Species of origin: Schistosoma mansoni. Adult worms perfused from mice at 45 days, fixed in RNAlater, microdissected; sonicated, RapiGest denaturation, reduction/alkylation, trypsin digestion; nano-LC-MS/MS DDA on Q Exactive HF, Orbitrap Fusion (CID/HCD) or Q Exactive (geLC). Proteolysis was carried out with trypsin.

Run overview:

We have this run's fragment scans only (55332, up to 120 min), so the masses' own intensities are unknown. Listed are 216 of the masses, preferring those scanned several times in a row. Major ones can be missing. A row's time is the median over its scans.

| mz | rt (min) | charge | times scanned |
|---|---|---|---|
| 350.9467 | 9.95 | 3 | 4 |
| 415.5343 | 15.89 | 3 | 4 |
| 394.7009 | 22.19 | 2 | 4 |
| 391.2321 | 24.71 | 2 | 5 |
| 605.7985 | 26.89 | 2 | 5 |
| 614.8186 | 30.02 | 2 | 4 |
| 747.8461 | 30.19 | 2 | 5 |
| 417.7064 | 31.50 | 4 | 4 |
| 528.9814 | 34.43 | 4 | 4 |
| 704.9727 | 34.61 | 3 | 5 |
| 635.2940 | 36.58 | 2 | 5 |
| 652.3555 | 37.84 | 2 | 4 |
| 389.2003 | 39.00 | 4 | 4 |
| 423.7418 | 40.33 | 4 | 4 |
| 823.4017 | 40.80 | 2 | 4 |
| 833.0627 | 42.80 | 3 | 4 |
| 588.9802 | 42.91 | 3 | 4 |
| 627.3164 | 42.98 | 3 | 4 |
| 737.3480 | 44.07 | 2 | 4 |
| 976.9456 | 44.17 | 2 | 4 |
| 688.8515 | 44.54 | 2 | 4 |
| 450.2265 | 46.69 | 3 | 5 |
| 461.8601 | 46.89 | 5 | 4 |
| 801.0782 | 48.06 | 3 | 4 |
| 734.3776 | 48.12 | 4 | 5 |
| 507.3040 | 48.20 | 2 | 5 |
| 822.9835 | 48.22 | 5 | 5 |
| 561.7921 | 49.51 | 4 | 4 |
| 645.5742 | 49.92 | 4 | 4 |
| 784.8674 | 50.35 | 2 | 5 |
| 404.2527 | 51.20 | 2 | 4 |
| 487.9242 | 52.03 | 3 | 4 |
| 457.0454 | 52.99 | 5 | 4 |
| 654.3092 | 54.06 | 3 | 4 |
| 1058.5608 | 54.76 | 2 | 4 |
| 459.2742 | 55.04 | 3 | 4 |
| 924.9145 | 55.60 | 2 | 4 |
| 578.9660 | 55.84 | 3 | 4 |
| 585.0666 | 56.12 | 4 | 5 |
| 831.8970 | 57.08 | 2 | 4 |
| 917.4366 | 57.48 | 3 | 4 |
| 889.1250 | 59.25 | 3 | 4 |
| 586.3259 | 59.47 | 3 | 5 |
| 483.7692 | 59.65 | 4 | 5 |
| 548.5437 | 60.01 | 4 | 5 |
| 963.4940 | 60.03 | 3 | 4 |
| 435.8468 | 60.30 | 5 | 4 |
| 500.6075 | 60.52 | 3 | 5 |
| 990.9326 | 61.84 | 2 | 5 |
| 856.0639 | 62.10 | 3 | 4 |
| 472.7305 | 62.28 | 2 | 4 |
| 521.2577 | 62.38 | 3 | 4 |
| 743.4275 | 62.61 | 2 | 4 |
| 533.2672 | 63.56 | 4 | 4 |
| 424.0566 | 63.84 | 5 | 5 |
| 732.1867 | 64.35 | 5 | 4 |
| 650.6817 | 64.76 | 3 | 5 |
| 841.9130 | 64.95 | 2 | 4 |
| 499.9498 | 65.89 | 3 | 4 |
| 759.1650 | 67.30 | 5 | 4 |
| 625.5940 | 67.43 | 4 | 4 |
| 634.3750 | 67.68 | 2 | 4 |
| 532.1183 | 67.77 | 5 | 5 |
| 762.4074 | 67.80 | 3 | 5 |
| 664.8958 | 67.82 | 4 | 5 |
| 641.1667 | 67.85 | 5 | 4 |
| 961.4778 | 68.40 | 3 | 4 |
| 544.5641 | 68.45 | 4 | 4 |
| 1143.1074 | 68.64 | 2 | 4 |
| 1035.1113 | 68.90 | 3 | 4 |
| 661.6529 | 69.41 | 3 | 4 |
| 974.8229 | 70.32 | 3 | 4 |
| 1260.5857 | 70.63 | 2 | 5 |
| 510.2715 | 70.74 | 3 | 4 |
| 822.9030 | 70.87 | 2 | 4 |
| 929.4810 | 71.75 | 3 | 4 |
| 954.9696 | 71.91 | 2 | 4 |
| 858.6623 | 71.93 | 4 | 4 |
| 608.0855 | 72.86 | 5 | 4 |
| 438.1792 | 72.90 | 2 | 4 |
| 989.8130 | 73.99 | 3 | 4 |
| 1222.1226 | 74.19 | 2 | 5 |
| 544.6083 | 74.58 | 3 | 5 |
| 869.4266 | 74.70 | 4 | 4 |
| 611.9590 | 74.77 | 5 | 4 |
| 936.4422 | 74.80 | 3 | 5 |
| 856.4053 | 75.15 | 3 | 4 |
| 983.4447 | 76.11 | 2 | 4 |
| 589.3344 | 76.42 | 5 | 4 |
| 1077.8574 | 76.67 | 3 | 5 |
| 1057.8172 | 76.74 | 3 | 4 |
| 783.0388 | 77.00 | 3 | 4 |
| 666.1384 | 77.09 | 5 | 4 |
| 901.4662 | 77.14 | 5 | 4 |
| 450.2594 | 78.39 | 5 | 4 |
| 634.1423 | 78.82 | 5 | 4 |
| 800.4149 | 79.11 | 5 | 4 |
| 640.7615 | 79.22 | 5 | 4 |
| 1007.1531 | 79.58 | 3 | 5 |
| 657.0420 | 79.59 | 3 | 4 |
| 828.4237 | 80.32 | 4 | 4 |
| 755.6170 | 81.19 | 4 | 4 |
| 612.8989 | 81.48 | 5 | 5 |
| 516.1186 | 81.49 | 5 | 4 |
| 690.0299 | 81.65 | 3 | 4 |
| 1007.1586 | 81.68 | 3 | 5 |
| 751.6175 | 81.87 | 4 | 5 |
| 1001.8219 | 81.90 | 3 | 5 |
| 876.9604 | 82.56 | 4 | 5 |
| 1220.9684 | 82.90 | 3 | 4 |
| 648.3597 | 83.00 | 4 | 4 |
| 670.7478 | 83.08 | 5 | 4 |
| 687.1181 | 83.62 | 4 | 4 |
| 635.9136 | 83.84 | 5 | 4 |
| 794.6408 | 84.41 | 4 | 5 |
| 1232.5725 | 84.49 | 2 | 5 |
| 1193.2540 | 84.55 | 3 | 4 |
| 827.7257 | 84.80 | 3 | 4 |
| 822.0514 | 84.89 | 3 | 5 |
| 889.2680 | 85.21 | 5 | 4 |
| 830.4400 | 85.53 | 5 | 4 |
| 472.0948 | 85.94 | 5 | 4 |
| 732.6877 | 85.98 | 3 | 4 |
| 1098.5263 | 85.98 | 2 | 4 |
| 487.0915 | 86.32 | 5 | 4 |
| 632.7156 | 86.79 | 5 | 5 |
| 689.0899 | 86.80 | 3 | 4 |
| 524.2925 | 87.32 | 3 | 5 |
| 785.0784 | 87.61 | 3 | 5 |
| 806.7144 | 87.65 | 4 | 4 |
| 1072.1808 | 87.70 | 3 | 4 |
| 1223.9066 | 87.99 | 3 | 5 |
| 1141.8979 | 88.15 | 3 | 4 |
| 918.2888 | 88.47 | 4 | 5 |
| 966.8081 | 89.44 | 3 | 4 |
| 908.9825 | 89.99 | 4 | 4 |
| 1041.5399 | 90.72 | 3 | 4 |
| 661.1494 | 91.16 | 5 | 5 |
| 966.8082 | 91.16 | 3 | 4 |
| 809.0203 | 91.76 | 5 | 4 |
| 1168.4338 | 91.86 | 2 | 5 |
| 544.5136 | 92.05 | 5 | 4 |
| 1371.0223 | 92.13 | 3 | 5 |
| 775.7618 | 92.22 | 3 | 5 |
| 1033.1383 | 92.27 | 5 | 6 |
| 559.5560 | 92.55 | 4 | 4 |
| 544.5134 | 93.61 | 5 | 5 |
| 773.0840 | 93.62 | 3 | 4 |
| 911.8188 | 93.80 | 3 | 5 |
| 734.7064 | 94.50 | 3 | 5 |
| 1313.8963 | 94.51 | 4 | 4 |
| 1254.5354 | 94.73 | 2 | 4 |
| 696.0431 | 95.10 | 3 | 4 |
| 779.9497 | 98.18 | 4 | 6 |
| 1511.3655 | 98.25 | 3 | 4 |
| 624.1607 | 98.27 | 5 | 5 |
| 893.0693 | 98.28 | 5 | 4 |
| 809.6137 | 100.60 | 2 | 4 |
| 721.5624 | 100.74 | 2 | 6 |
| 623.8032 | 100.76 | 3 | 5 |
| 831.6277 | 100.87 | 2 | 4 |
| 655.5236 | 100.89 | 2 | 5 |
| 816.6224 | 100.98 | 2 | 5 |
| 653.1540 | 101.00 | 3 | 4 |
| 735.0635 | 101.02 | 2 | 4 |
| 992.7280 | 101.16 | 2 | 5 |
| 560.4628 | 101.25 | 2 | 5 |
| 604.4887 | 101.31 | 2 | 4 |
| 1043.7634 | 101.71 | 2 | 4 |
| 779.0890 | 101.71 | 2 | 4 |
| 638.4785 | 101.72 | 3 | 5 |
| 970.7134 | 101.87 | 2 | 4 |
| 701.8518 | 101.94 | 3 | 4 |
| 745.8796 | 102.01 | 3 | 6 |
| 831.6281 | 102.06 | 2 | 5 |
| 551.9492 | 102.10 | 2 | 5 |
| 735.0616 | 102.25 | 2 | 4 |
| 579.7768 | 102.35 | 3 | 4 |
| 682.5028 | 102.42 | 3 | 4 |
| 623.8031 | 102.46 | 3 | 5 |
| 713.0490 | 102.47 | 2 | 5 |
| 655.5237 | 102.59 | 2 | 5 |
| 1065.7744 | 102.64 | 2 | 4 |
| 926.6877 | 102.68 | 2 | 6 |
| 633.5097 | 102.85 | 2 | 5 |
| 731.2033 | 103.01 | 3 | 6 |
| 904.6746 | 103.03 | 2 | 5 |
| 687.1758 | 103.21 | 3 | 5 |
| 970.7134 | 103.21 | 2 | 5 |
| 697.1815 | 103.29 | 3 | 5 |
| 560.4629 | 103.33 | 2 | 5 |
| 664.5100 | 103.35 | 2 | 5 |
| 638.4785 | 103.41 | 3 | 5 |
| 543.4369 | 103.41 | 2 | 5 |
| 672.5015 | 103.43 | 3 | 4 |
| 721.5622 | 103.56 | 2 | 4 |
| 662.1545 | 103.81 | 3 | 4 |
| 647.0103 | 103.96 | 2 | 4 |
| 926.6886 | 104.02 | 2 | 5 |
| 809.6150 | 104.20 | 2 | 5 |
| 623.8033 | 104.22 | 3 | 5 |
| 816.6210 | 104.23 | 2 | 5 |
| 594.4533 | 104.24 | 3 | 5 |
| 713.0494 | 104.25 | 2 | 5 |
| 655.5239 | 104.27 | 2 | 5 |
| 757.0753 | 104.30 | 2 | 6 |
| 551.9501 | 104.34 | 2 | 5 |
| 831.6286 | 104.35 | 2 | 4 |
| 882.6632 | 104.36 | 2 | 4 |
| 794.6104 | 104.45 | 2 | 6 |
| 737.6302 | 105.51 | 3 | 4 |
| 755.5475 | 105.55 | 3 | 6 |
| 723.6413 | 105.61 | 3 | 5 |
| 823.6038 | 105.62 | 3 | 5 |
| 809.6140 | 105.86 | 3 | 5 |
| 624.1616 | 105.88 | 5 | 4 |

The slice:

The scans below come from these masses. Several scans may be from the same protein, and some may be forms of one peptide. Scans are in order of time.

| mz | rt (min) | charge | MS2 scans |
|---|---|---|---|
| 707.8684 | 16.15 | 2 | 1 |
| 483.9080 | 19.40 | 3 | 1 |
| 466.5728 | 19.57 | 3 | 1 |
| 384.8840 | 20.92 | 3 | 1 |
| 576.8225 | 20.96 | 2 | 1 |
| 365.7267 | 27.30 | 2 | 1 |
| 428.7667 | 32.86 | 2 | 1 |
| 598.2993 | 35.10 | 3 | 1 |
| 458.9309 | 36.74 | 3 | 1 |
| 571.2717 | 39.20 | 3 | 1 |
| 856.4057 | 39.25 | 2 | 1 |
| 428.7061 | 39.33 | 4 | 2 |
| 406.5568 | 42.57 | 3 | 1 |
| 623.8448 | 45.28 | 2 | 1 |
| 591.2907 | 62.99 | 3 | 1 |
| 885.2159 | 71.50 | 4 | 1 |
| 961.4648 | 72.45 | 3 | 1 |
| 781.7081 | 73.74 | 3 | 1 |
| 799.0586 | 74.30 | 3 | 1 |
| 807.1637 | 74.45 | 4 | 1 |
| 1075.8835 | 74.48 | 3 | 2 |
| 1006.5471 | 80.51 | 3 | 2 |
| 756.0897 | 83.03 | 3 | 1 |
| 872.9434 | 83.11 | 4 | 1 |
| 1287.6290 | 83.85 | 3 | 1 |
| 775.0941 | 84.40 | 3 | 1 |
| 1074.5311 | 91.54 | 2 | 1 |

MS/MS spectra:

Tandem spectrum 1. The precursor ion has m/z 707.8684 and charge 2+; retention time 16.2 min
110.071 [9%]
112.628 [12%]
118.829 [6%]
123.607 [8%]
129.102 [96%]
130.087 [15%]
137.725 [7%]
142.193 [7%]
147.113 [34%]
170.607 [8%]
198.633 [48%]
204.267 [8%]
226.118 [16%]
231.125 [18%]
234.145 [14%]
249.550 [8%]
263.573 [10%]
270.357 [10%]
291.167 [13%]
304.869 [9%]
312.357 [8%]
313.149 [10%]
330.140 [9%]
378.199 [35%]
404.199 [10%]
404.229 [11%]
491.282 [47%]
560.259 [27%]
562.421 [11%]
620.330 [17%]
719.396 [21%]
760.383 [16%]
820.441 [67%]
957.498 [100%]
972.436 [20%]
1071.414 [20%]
Putative IDs:
* QSNKHTVELSGSK | 99%
Annotated peaks:
ion	m/z
y(1)	147.113
y(2)	234.145
y(3)	291.167
y(4)	378.199
y(5)	491.282
y(6)	620.330
y(7)	719.396
y(8)	820.441
y(9)	957.498
b(3)	330.140
y(1)-H2O	129.102
y(1)-NH3	130.087
imm H	110.071

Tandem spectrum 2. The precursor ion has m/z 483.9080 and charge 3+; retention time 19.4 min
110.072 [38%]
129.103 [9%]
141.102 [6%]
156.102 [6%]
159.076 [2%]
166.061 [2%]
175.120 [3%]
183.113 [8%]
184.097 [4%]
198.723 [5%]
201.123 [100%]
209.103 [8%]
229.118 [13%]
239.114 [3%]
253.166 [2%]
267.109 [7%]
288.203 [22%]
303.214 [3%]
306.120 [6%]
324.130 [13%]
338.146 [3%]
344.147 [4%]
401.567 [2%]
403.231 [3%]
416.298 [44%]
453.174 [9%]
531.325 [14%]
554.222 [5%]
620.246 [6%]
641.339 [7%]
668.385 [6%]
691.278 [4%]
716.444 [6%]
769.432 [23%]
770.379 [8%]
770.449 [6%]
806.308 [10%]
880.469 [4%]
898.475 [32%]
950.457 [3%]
Putative IDs:
* DLDAHETHDIRK | 99%
Annotated peaks:
ion	m/z
y(2)	303.214
y(3)	416.298
y(4)	531.325
y(5)	668.385
y(6)	769.432
y(7)	898.475
b(2)	229.118
b(3)	344.147
y(1)-H2O	129.103
y(7)-H2O	880.469
a(2)	201.123
AH internal	209.103
TH internal	239.114
HE internal	267.109
DAH internal	324.130
AHE internal	338.146
DAHE internal	453.174
imm H	110.072

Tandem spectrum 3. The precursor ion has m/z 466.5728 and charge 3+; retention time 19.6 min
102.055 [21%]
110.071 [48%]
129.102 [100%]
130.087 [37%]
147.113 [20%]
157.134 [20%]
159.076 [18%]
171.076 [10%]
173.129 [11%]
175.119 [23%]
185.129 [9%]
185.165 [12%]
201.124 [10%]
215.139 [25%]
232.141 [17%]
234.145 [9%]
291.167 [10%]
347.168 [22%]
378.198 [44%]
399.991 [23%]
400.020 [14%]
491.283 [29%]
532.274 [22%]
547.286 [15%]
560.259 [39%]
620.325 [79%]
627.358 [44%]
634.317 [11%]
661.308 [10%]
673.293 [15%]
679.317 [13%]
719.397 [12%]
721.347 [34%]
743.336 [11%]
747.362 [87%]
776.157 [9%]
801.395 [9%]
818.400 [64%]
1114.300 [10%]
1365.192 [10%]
Compared with scan 1, the neutral mass is about 17.03 Da lighter. The peaks in common include that scan's y(1), y(2), y(3), y(4), y(5), y(6) and y(7).
Putative IDs:
* (pyro)-QSNKHTVELSGSK | 99%
Annotated peaks:
ion	m/z
y(1)	147.113
y(2)	234.145
y(3)	291.167
y(4)	378.198
y(5)	491.283
y(6)	620.325
y(7)	719.397
b(6)	679.317
y(1)-H2O	129.102
y(1)-NH3	130.087
b(5)-H2O	560.259
b(6)-H2O	661.308
a(2)	171.076
imm E	102.055
imm H	110.071

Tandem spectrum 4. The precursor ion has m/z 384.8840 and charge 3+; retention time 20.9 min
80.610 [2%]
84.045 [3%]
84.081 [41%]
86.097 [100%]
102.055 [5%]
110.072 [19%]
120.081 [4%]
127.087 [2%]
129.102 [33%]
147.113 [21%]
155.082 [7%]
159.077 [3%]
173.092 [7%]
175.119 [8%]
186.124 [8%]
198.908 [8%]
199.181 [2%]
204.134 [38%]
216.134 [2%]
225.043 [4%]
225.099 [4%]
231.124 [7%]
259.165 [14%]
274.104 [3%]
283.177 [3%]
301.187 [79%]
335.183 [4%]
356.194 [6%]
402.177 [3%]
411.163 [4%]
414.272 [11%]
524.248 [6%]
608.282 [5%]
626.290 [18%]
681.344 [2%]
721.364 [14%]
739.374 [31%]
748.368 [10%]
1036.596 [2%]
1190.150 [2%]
Putative IDs:
* SKHSGELLPGK | 99%
Annotated peaks:
ion	m/z
y(1)	147.113
y(2)	204.134
y(3)	301.187
y(4)	414.272
b(2)	216.134
b(6)	626.290
b(7)	739.374
y(1)-H2O	129.102
y(2)-H2O	186.124
y(3)-H2O	283.177
b(3)-H2O	335.183
b(6)-H2O	608.282
b(7)-H2O	721.364
PG-CO internal	127.087
PG internal	155.082
HS internal	225.099
SGE internal	274.104
HSGE internal	411.163
imm E-H2O	84.045
imm K-NH3	84.081
imm L/I	86.097
imm E	102.055
imm H	110.072

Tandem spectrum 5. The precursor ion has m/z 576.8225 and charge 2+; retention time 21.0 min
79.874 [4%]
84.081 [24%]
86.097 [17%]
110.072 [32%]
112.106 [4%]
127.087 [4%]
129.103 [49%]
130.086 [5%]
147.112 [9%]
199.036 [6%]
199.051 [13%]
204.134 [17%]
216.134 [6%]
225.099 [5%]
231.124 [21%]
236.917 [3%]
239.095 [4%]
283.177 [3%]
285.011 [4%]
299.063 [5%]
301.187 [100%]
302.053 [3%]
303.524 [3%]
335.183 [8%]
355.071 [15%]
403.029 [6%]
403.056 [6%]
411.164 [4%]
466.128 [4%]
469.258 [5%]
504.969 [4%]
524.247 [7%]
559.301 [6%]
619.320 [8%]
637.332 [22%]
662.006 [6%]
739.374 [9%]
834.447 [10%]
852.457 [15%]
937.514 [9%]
Same neutral mass as scan 4, in a different charge state and at about the same time. Shared peaks include that scan's b(2), b(7), y(1), y(2) and y(3).
Putative IDs:
* SKHSGELLPGK | 99%
Annotated peaks:
ion	m/z
y(1)	147.112
y(2)	204.134
y(3)	301.187
y(9)	937.514
y(9)++	469.258
b(2)	216.134
b(7)	739.374
b(8)	852.457
y(1)-H2O	129.103
y(1)-NH3	130.086
y(3)-H2O	283.177
b(3)-H2O	335.183
b(8)-H2O	834.447
HS internal	225.099
HSGE internal	411.164
imm K-NH3	84.081
imm L/I	86.097
imm H	110.072

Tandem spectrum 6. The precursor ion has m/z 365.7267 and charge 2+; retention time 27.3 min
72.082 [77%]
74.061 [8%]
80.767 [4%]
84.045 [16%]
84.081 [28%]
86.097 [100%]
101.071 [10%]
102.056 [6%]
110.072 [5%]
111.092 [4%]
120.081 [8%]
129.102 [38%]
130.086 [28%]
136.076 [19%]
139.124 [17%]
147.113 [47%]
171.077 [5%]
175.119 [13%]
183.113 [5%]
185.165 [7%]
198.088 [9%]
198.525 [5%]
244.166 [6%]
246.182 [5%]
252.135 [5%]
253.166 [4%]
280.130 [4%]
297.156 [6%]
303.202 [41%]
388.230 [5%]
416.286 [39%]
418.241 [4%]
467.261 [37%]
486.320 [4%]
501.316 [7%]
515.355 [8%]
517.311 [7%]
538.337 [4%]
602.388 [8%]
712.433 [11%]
Putative IDs:
* QSVLGVK | 99%
Annotated peaks:
ion	m/z
y(1)	147.113
y(2)	246.182
y(3)	303.202
y(4)	416.286
y(5)	515.355
y(6)	602.388
y(1)-H2O	129.102
y(1)-NH3	130.086
b(2)-H2O	198.088
b(3)-H2O	297.156
b(5)-H2O	467.261
a(1)	101.071
imm V	72.082
imm Q-NH3	84.045
imm K-NH3	84.081
imm L/I	86.097

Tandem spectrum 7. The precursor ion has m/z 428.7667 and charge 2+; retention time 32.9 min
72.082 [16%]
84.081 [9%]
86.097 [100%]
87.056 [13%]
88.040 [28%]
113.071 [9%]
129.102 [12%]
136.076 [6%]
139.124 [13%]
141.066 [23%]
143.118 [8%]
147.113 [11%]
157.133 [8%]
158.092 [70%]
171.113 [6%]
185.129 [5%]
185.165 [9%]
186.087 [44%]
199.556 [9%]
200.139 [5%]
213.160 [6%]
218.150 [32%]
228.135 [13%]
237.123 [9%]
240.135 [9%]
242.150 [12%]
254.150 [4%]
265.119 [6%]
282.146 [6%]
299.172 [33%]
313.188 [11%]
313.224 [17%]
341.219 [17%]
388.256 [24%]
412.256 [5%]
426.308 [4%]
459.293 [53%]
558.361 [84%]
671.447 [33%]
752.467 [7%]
Putative IDs:
* NAIVAGIAK | 99%
Annotated peaks:
ion	m/z
y(1)	147.113
y(2)	218.150
y(4)	388.256
y(5)	459.293
y(6)	558.361
y(7)	671.447
b(2)	186.087
b(3)	299.172
y(1)-H2O	129.102
y(2)-H2O	200.139
y(3)-H2O	313.224
b(3)-NH3	282.146
a(1)	87.056
a(2)	158.092
VA-CO internal	143.118
AI-CO internal	157.133
VA internal	171.113
AI internal	185.129
IV-CO internal	185.165
IV internal	213.160
VAG internal	228.135
AGI internal	242.150
AGIA internal	313.188
IVAG internal	341.219
imm V	72.082
imm K-NH3	84.081
imm L/I	86.097

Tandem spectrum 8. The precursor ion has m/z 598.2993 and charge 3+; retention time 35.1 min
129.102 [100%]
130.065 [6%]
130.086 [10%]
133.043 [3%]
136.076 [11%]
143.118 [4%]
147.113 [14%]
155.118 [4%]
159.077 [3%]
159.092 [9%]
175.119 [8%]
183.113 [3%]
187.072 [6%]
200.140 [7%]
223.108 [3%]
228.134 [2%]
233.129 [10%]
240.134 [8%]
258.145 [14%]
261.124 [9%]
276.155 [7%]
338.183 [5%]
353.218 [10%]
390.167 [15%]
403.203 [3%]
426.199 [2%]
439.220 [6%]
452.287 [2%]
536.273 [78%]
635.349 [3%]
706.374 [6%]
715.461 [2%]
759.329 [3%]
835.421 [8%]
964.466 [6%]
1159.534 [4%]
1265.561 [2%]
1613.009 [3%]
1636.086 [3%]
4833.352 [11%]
Putative IDs:
* AKAEKDWEEAVPYEK | 99%
Annotated peaks:
ion	m/z
y(1)	147.113
y(2)	276.155
y(3)	439.220
y(4)	536.273
y(6)	706.374
y(7)	835.421
y(8)	964.466
y(10)	1265.561
b(2)	200.140
y(1)-H2O	129.102
y(1)-NH3	130.086
y(2)-H2O	258.145
b(2)-NH3	183.113
PY-CO internal	233.129
PY internal	261.124
PYE internal	390.167
imm Y	136.076
imm W	159.092

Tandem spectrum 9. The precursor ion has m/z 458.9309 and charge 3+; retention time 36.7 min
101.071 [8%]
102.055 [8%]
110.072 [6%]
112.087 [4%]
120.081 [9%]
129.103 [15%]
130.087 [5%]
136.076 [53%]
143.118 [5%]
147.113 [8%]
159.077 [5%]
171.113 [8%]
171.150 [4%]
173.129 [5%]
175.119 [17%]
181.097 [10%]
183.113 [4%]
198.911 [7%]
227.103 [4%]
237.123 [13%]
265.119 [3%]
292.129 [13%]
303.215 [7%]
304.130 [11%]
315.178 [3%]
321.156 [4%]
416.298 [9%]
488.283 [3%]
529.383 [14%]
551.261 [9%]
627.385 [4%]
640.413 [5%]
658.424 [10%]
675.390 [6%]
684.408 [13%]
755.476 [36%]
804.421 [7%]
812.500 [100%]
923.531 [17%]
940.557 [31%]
Putative IDs:
* IGTYQGPELIRK | 99%
Annotated peaks:
ion	m/z
y(1)	147.113
y(2)	303.215
y(3)	416.298
y(4)	529.383
y(5)	658.424
y(6)	755.476
y(7)	812.500
y(8)	940.557
b(2)	171.113
y(1)-H2O	129.103
y(1)-NH3	130.087
y(5)-H2O	640.413
y(8)-NH3	923.531
a(2)	143.118
GT internal	159.077
PE internal	227.103
TY-CO internal	237.123
TY internal	265.119
YQ internal	292.129
imm Q	101.071
imm E	102.055
imm R-NH3	112.087
imm Y	136.076

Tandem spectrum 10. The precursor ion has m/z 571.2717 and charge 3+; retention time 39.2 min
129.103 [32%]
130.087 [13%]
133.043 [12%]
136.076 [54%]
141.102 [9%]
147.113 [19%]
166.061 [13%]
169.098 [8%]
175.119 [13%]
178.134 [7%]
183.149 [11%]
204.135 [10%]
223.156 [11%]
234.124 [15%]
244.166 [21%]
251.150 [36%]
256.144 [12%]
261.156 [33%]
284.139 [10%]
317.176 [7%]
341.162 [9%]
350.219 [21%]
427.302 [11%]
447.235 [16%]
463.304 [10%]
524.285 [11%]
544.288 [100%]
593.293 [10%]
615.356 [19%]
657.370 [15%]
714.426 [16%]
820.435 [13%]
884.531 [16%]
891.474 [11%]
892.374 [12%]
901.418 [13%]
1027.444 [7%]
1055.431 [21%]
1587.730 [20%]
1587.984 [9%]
Putative IDs:
* LHEGHSC(cam)AYLPWGGK | 99%
Annotated peaks:
ion	m/z
y(1)	147.113
y(2)	204.135
y(3)	261.156
y(4)	447.235
y(5)	544.288
y(6)	657.370
y(7)	820.435
y(8)	891.474
b(2)	251.150
b(8)	892.374
b(9)	1055.431
y(1)-H2O	129.103
y(1)-NH3	130.087
a(2)	223.156
a(9)	1027.444
PW-CO internal	256.144
PW internal	284.139
PWG internal	341.162
imm C(cam)	133.043
imm Y	136.076

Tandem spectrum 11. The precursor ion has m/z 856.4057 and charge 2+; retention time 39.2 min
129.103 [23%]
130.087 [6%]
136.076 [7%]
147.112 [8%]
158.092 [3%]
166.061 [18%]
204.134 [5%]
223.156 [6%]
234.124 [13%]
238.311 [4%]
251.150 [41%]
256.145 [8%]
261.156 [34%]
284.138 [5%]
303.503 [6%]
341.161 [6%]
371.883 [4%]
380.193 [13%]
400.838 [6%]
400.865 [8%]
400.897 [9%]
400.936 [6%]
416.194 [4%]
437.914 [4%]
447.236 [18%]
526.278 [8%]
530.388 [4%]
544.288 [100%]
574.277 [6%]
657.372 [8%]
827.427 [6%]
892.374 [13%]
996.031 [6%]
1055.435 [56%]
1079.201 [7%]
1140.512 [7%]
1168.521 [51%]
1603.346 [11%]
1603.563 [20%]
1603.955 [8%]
The same neutral mass as scan 10, in a different charge state and at about the same time. Recurring here: scan 10's b(8), b(9), y(1), y(2), y(3), y(4), y(5) and y(6).
Putative IDs:
* LHEGHSC(cam)AYLPWGGK | 99%
Annotated peaks:
ion	m/z
y(1)	147.112
y(2)	204.134
y(3)	261.156
y(4)	447.236
y(5)	544.288
y(6)	657.372
b(2)	251.150
b(3)	380.193
b(5)	574.277
b(8)	892.374
b(9)	1055.435
b(10)	1168.521
y(1)-H2O	129.103
y(1)-NH3	130.087
a(2)	223.156
PW-CO internal	256.145
PW internal	284.138
PWG internal	341.161
imm Y	136.076

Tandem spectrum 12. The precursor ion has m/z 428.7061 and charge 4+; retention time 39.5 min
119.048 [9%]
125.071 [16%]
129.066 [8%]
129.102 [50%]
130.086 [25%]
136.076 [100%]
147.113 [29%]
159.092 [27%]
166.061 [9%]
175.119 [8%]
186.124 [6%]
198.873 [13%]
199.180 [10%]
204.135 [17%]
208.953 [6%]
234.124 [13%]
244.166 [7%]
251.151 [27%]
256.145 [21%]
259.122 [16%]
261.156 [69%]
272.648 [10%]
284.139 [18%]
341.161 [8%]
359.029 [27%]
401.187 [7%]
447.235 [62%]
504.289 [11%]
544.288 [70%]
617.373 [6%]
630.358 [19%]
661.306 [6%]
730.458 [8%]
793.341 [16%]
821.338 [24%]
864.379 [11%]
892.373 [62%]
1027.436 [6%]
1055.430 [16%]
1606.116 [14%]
Same neutral mass as scan 11, at another charge and at about the same time. Shared peaks include scan 11's b(2), b(8), b(9), y(1), y(2), y(3), y(4) and y(5).
Putative IDs:
* LHEGHSC(cam)AYLPWGGK | 99%
Annotated peaks:
ion	m/z
y(1)	147.113
y(2)	204.135
y(3)	261.156
y(4)	447.235
y(5)	544.288
y(5)++	272.648
b(2)	251.151
b(6)	661.306
b(7)	821.338
b(8)	892.373
b(9)	1055.430
y(1)-H2O	129.102
y(1)-NH3	130.086
y(2)-H2O	186.124
a(7)	793.341
a(8)	864.379
a(9)	1027.436
PW-CO internal	256.145
PW internal	284.139
PWG internal	341.161
imm Y	136.076
imm W	159.092

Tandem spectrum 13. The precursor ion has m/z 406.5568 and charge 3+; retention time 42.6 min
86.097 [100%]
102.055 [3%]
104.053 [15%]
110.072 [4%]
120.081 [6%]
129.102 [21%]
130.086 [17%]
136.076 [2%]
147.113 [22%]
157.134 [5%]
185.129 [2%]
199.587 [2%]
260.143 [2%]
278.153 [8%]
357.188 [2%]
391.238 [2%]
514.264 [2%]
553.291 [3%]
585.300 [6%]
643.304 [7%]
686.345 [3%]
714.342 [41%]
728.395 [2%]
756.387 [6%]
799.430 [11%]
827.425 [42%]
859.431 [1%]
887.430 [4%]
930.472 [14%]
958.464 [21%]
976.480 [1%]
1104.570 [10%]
Putative IDs:
* IAERVEELMK | 99%
Annotated peaks:
ion	m/z
y(1)	147.113
y(2)	278.153
y(3)	391.238
y(9)	1104.570
b(2)	185.129
b(7)	827.425
y(1)-H2O	129.102
y(1)-NH3	130.086
y(2)-H2O	260.143
a(2)	157.134
a(7)	799.430
AER internal	357.188
ERVE internal	514.264
imm L/I	86.097
imm E	102.055
imm M	104.053

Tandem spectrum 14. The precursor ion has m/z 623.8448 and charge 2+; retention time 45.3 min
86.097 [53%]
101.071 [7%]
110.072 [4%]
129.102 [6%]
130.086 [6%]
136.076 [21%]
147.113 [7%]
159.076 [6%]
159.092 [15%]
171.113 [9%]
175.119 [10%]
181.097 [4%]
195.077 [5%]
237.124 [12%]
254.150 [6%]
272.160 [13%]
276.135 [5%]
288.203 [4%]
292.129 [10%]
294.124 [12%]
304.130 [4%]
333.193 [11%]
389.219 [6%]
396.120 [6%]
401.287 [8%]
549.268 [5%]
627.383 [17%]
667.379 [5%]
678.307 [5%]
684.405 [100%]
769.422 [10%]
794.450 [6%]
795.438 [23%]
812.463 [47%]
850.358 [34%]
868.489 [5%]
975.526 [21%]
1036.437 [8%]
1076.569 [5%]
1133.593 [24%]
Against scan 9, this peptide measures about 128.10 Da lighter. Shared peaks include that scan's b(2). Moved by the same mass: that scan's y(2) to 175.119 (y(1) here), y(3) to 288.203 (y(2) here), y(4) to 401.287 (y(3) here), y(6) to 627.383 (y(5) here), y(7) to 684.405 (y(6) here).
Putative IDs:
* IGTYQGPELIR | 99%
Annotated peaks:
ion	m/z
y(1)	175.119
y(2)	288.203
y(3)	401.287
y(5)	627.383
y(6)	684.405
y(7)	812.463
y(8)	975.526
y(9)	1076.569
y(10)	1133.593
b(2)	171.113
b(3)	272.160
y(6)-NH3	667.379
y(7)-H2O	794.450
y(7)-NH3	795.438
b(3)-H2O	254.150
GT internal	159.076
YQ internal	292.129
imm L/I	86.097
imm Q	101.071
imm Y	136.076

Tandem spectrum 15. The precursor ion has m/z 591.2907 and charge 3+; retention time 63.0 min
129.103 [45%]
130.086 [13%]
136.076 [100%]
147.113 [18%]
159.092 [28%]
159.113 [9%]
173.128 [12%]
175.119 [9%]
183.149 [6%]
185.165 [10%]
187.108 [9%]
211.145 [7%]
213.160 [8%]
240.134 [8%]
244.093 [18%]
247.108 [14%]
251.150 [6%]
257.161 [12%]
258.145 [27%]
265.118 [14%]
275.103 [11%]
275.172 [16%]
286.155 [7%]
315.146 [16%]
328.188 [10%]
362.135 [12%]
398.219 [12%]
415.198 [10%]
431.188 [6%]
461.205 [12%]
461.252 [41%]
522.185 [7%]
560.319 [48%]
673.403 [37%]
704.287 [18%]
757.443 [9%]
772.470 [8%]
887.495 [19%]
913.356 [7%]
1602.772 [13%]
Putative IDs:
* EYSVNEYDVLVWQK | 99%
Annotated peaks:
ion	m/z
y(1)	147.113
y(2)	275.172
y(3)	461.252
y(4)	560.319
y(5)	673.403
y(6)	772.470
y(7)	887.495
y(1)-H2O	129.103
y(1)-NH3	130.086
y(2)-H2O	257.161
y(2)-NH3	258.145
b(2)-H2O	275.103
b(3)-H2O	362.135
b(4)-H2O	461.205
b(6)-H2O	704.287
a(2)	265.118
SV-CO internal	159.113
VL-CO internal	185.165
SV internal	187.108
VL internal	213.160
NE internal	244.093
VW internal	286.155
WQ internal	315.146
DVL internal	328.188
NEYD internal	522.185
imm Y	136.076
imm W	159.092

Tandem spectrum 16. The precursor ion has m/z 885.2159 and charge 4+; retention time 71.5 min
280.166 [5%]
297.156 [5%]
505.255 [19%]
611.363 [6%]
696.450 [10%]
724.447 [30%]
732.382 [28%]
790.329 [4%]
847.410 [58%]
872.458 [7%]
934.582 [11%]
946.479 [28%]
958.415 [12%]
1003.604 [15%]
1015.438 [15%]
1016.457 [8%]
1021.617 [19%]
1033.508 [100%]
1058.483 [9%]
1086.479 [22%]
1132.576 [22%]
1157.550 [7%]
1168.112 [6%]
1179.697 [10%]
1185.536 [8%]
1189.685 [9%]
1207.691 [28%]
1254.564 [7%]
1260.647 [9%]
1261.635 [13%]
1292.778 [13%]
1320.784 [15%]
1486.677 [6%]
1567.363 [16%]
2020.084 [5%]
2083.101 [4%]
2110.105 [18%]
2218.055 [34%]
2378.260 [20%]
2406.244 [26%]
Putative IDs:
* VGRGLQIPLSWIPGRDGFC(cam)PAGAVSVDNIC(cam)VAR | 90%
Annotated peaks:
ion	m/z
y(4)	505.255
y(6)	732.382
y(7)	847.410
y(8)	946.479
y(9)	1033.508
y(10)	1132.576
y(12)	1260.647
y(21)	2218.055
b(6)	611.363
b(7)	724.447
b(9)	934.582
b(10)	1021.617
b(11)	1207.691
b(12)	1320.784
b(19)	2110.105
b(22)++	1168.112
b(23)	2406.244
y(22)-NH3++	1157.550
b(10)-H2O	1003.604
b(11)-H2O	1189.685
a(7)	696.450
a(11)	1179.697
a(12)	1292.778
a(23)	2378.260
PAGA internal	297.156

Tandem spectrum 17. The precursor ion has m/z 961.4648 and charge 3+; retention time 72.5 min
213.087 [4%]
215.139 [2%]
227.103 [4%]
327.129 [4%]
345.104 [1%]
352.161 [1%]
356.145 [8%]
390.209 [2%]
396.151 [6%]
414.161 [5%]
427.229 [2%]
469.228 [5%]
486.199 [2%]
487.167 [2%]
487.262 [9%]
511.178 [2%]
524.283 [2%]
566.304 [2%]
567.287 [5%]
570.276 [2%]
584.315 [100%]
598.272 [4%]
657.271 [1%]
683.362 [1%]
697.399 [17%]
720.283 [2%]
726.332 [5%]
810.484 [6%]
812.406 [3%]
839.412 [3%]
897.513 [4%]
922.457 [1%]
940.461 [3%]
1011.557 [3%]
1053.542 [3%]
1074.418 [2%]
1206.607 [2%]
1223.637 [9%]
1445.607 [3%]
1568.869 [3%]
Putative IDs:
* LTPEELEQLNDDFDPDNSLLPPSQR | 99%
Annotated peaks:
ion	m/z
y(3)	390.209
y(4)	487.262
y(5)	584.315
y(6)	697.399
y(7)	810.484
y(8)	897.513
y(9)	1011.557
y(11)	1223.637
b(2)	215.139
b(5)	570.276
b(6)	683.362
b(7)	812.406
b(8)	940.461
b(9)	1053.542
y(5)-H2O	566.304
y(5)-NH3	567.287
y(11)-NH3	1206.607
b(8)-H2O	922.457
DP internal	213.087
PE internal	227.103
PDN internal	327.129
NDD internal	345.104
PEE internal	356.145
PDNS internal	414.161
PEEL internal	469.228
PEELE internal	598.272
PEELEQ internal	726.332

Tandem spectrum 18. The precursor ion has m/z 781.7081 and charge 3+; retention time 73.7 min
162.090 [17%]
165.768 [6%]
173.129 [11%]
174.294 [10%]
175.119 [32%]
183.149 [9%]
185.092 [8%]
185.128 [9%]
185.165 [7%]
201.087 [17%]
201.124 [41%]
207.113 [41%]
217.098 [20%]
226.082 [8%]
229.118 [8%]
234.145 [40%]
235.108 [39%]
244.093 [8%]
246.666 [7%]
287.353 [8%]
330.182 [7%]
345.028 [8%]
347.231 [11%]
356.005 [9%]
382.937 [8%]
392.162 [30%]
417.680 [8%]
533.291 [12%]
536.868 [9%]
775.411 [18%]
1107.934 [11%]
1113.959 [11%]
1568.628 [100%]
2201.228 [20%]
Putative IDs: unknown

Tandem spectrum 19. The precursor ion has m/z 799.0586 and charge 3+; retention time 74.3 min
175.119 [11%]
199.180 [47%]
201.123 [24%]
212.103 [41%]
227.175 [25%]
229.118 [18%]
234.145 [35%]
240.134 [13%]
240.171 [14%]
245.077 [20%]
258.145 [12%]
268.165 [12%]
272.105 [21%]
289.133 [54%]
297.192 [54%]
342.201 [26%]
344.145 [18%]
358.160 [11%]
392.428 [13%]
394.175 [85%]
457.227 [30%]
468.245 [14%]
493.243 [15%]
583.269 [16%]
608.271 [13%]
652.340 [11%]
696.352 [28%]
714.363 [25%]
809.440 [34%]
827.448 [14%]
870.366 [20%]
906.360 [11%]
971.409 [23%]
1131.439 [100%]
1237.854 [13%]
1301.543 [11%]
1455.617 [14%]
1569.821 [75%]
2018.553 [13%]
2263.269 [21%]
Putative IDs:
* ILDEVGSLIGPGIC(cam)TDFDVC(cam)KS | 99%
Annotated peaks:
ion	m/z
y(2)	234.145
y(3)	394.175
y(4)	493.243
y(5)	608.271
y(7)	870.366
y(8)	971.409
y(9)	1131.439
y(11)	1301.543
y(13)	1455.617
b(2)	227.175
b(3)	342.201
b(7)	714.363
b(8)	827.448
b(7)-H2O	696.352
b(8)-H2O	809.440
a(2)	199.180
SL internal	201.123
GPG internal	212.103
LD internal	229.118
GSL-H2O internal	240.134
DE internal	245.077
GSL internal	258.145
IGP internal	268.165
C(cam)K internal	289.133
DEV internal	344.145
LDE internal	358.160
LDEV internal	457.227

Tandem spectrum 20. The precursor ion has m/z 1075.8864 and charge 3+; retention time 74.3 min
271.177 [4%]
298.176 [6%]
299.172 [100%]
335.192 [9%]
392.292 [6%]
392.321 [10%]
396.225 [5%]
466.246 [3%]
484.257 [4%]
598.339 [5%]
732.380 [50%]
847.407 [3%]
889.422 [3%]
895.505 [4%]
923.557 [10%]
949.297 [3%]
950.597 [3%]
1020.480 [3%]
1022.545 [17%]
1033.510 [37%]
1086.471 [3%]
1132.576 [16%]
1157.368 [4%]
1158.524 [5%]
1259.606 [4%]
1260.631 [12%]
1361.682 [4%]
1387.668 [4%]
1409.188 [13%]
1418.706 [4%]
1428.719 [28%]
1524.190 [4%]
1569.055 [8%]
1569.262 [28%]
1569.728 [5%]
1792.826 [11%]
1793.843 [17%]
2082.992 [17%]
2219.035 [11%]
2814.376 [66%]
Against scan 16, this peptide measures about 312.20 Da lighter. The peaks in common include scan 16's y(6), y(7), y(9), y(10) and y(12). Shifted by that mass: scan 16's b(6) to 299.172 (b(3) here), b(11) to 895.505 (b(8) here).
Putative IDs:
* GLQIPLSWIPGRDGFC(cam)PAGAVSVDNIC(cam)VAR | 90%
Annotated peaks:
ion	m/z
y(6)	732.380
y(7)	847.407
y(9)	1033.510
y(10)	1132.576
y(12)	1260.631
y(14)	1428.719
y(17)	1792.826
y(26)	2814.376
b(3)	299.172
b(8)	895.505
a(3)	271.177
PLS internal	298.176
PAGAV internal	396.225
PLSW internal	484.257
y(17) iso1	1793.843

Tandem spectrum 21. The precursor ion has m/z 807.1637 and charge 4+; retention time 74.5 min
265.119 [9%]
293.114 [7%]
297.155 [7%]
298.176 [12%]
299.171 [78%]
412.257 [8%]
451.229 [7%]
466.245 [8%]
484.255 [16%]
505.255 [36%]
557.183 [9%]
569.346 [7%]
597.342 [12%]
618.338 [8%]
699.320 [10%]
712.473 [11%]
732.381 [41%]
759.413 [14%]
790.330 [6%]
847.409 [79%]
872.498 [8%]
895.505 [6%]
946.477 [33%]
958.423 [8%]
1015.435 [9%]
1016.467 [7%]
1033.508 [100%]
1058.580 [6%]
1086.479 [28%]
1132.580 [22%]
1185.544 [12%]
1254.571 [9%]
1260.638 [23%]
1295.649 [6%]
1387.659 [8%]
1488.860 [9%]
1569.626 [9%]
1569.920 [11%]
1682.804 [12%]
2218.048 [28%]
Same neutral mass as scan 20, at another charge and at about the same time. Recurring here: that scan's b(3), b(8), y(6), y(7), y(9), y(10) and y(12).
Putative IDs:
* GLQIPLSWIPGRDGFC(cam)PAGAVSVDNIC(cam)VAR | 90%
Annotated peaks:
ion	m/z
y(4)	505.255
y(5)	618.338
y(6)	732.381
y(7)	847.409
y(8)	946.477
y(9)	1033.508
y(10)	1132.580
y(12)	1260.638
y(21)	2218.048
b(3)	299.171
b(4)	412.257
b(8)	895.505
b(25)-H2O++	1295.649
PAGA internal	297.155
PLS internal	298.176
PLSW internal	484.255
PLSWI internal	597.342

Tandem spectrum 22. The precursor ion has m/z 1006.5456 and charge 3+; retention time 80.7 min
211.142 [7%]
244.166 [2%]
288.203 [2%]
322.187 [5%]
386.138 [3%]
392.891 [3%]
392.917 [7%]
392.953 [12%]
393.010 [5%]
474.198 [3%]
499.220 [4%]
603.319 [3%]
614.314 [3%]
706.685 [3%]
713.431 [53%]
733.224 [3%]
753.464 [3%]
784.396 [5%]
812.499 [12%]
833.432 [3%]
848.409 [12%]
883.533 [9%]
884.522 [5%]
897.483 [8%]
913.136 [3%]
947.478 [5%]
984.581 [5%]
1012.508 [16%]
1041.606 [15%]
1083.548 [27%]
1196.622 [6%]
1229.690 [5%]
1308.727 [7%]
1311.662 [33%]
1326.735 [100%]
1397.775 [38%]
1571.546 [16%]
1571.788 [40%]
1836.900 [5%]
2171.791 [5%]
Putative IDs:
* AIHLSFDIDALDPLVAPSTGTAVPGGLTLR | 99%
Annotated peaks:
ion	m/z
y(2)	288.203
y(7)	713.431
y(8)	812.499
y(9)	883.533
y(10)	984.581
y(11)	1041.606
y(13)	1229.690
y(14)	1326.735
y(15)	1397.775
b(3)	322.187
b(7)	784.396
b(8)	897.483
b(9)	1012.508
b(10)	1083.548
b(11)	1196.622
b(12)	1311.662
y(14)-H2O	1308.727
PL internal	211.142

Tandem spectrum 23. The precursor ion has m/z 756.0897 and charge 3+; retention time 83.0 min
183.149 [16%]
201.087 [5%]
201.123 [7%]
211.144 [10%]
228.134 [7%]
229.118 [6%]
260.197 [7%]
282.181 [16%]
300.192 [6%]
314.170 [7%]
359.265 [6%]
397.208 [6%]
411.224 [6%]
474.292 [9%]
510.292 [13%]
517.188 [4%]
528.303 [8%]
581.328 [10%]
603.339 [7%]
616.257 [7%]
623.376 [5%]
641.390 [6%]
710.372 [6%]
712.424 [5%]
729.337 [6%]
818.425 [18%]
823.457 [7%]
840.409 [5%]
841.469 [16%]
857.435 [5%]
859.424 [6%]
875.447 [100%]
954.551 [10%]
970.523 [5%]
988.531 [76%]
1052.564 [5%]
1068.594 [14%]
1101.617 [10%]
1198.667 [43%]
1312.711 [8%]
Putative IDs:
* LSVVELAELNPLLGSQEDVLK | 99%
Annotated peaks:
ion	m/z
y(2)	260.197
y(3)	359.265
y(4)	474.292
y(5)	603.339
y(7)	818.425
y(8)	875.447
y(9)	988.531
y(10)	1101.617
y(11)	1198.667
y(12)	1312.711
b(2)	201.123
b(3)	300.192
b(5)	528.303
b(6)	641.390
b(7)	712.424
b(8)	841.469
b(9)	954.551
b(10)	1068.594
y(8)-H2O	857.435
y(9)-H2O	970.523
b(3)-H2O	282.181
b(5)-H2O	510.292
b(6)-H2O	623.376
b(8)-H2O	823.457
PL-CO internal	183.149
AE internal	201.087
PL internal	211.144
LN internal	228.134
VE internal	229.118
ELA internal	314.170

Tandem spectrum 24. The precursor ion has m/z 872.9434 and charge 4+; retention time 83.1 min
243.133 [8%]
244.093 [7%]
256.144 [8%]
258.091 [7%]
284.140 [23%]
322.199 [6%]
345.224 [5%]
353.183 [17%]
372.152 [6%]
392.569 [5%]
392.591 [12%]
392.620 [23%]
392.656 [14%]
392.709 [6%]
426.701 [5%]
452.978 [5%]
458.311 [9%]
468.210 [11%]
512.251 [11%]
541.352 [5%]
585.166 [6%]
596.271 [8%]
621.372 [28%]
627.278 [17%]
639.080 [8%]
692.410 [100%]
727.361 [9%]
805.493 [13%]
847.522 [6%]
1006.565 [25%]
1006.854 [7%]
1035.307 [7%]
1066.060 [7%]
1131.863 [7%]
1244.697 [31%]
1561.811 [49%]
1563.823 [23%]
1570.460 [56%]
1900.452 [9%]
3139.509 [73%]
Putative IDs:
* ELQDQIPWLDDFEGIKPC(cam)LNASNIAYIGLR | 90%
Annotated peaks:
ion	m/z
y(3)	345.224
y(4)	458.311
y(5)	621.372
y(6)	692.410
y(7)	805.493
y(9)	1006.565
y(14)	1561.811
b(2)	243.133
b(6)	727.361
b(3)-H2O	353.183
b(4)-H2O	468.210
b(5)-H2O	596.271
QD internal	244.093
PW-CO internal	256.144
PC(cam) internal	258.091
PW internal	284.140
QDQ internal	372.152
PWLD internal	512.251
PWLDD internal	627.278

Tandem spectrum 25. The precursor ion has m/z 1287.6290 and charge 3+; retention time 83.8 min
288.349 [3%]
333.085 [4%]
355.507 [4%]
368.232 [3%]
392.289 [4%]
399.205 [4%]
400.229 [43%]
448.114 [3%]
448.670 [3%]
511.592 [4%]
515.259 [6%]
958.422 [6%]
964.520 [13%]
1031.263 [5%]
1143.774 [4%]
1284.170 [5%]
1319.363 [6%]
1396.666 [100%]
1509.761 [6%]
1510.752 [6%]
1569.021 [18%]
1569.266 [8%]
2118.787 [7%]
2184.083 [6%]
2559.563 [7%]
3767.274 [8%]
Putative IDs:
* KSNFFQLVAEDGIQLTDC(cam)GDIIPVELNEAEDPQR | 60%
Annotated peaks:
ion	m/z
y(3)	400.229
y(4)	515.259
y(8)	958.422
y(12)	1396.666
y(13)	1509.761
b(8)	964.520
DC(cam)G internal	333.085
DC(cam)GD internal	448.114
y(13) iso1	1510.752

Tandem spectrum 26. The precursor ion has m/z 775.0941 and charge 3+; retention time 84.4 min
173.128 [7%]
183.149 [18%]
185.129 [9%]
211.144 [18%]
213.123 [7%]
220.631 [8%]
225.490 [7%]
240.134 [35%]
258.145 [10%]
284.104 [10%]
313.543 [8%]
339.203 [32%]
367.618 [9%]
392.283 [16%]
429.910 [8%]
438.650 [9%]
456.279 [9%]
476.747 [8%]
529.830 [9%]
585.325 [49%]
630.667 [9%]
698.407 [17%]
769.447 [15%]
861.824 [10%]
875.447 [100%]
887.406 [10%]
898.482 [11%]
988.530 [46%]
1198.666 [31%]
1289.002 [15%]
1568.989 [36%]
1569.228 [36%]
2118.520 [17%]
Putative IDs:
* (cam)-LSVVELAELNPLLGSQEDVLK | 40%
Annotated peaks:
ion	m/z
y(8)	875.447
y(9)	988.530
y(11)	1198.666
b(2)	258.145
b(4)	456.279
b(5)	585.325
b(6)	698.407
b(7)	769.447
b(8)	898.482
b(2)-H2O	240.134
b(3)-H2O	339.203
PL-CO internal	183.149
LA internal	185.129
PL internal	211.144

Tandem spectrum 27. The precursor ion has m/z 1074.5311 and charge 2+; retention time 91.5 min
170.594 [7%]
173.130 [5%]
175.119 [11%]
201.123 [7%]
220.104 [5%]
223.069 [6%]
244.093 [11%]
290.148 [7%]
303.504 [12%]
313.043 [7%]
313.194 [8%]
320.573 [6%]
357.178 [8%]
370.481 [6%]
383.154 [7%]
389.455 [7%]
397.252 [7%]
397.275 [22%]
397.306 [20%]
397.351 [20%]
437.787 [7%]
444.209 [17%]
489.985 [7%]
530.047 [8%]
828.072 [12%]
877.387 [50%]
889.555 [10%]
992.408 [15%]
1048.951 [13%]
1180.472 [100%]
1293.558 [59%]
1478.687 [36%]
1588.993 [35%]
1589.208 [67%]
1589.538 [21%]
Putative IDs: unidentified

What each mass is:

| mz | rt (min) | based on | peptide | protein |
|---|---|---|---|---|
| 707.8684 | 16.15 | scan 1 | QSNKHTVELSGSK | Arginase (Q6WVP6) |
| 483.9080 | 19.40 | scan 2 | DLDAHETHDIRK | Arginase (Q6WVP6) |
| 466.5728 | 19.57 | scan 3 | (pyro)-QSNKHTVELSGSK | Arginase (Q6WVP6) |
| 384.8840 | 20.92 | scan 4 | SKHSGELLPGK | DUF3421 domain-containing protein (A0A3Q0KSA4) |
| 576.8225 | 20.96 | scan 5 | SKHSGELLPGK | DUF3421 domain-containing protein (A0A3Q0KSA4) |
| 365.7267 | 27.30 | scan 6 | QSVLGVK | Putative tropomodulin (G4VJX4) |
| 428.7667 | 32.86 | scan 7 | NAIVAGIAK | DUF3421 domain-containing protein (A0A3Q0KSA4) |
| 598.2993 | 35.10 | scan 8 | AKAEKDWEEAVPYEK | Putative tropomodulin (G4VJX4) |
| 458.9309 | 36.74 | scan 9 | IGTYQGPELIRK | Arginase (Q6WVP6) |
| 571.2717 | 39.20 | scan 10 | LHEGHSC(cam)AYLPWGGK | DUF3421 domain-containing protein (A0A3Q0KSA4) |
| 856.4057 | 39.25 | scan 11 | LHEGHSC(cam)AYLPWGGK | DUF3421 domain-containing protein (A0A3Q0KSA4) |
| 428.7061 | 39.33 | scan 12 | LHEGHSC(cam)AYLPWGGK | DUF3421 domain-containing protein (A0A3Q0KSA4) |
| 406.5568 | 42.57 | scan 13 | IAERVEELMK | Arginase (Q6WVP6) |
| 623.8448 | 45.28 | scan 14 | IGTYQGPELIR | Arginase (Q6WVP6) |
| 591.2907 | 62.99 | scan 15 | EYSVNEYDVLVWQK | DUF3421 domain-containing protein (A0A3Q0KSA4) |
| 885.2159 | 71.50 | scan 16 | VGRGLQIPLSWIPGRDGFC(cam)PAGAVSVDNIC(cam)VAR | DUF3421 domain-containing protein (A0A3Q0KSA4) |
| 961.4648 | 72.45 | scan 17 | LTPEELEQLNDDFDPDNSLLPPSQR | Putative tropomodulin (G4VJX4) |
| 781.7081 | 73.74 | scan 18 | unknown | - |
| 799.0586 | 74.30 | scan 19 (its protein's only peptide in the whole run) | ILDEVGSLIGPGIC(cam)TDFDVC(cam)KS | Saposin containing protein (G4VBU4) (rests on one peptide) |
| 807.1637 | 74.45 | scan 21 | GLQIPLSWIPGRDGFC(cam)PAGAVSVDNIC(cam)VAR | DUF3421 domain-containing protein (A0A3Q0KSA4) |
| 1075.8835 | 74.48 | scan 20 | GLQIPLSWIPGRDGFC(cam)PAGAVSVDNIC(cam)VAR | DUF3421 domain-containing protein (A0A3Q0KSA4) |
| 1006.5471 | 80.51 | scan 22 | AIHLSFDIDALDPLVAPSTGTAVPGGLTLR | Arginase (Q6WVP6) |
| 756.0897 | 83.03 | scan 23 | LSVVELAELNPLLGSQEDVLK | Arginase (Q6WVP6) |
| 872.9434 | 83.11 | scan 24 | ELQDQIPWLDDFEGIKPC(cam)LNASNIAYIGLR | Arginase (Q6WVP6) |
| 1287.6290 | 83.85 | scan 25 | KSNFFQLVAEDGIQLTDC(cam)GDIIPVELNEAEDPQR (uncertain) | Arginase (Q6WVP6), if the peptide is right |
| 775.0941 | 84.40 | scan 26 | (cam)-LSVVELAELNPLLGSQEDVLK (only a guess) | Arginase (Q6WVP6), if the peptide is right |
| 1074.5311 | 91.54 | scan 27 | unknown | - |

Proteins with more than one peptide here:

- Scans 1, 2, 3, 9, 13, 14, 22, 23 and 24: 8 peptides of Arginase (Q6WVP6). These scans cover residues 38-49, 98-120, 181-222, 256-285 and 300-320 of its 364 residues. Scans 25 and 26 may belong here too.
- Scans 4, 5, 7, 10, 11, 12, 15, 16, 20 and 21: 6 peptides of DUF3421 domain-containing protein (A0A3Q0KSA4). These scans cover residues 4-47, 97-105 and 126-154 of its 155 residues.
- Scans 6, 8 and 17: 3 peptides of Putative tropomodulin (G4VJX4). These scans cover residues 26-50, 76-90 and 300-306 of its 357 residues.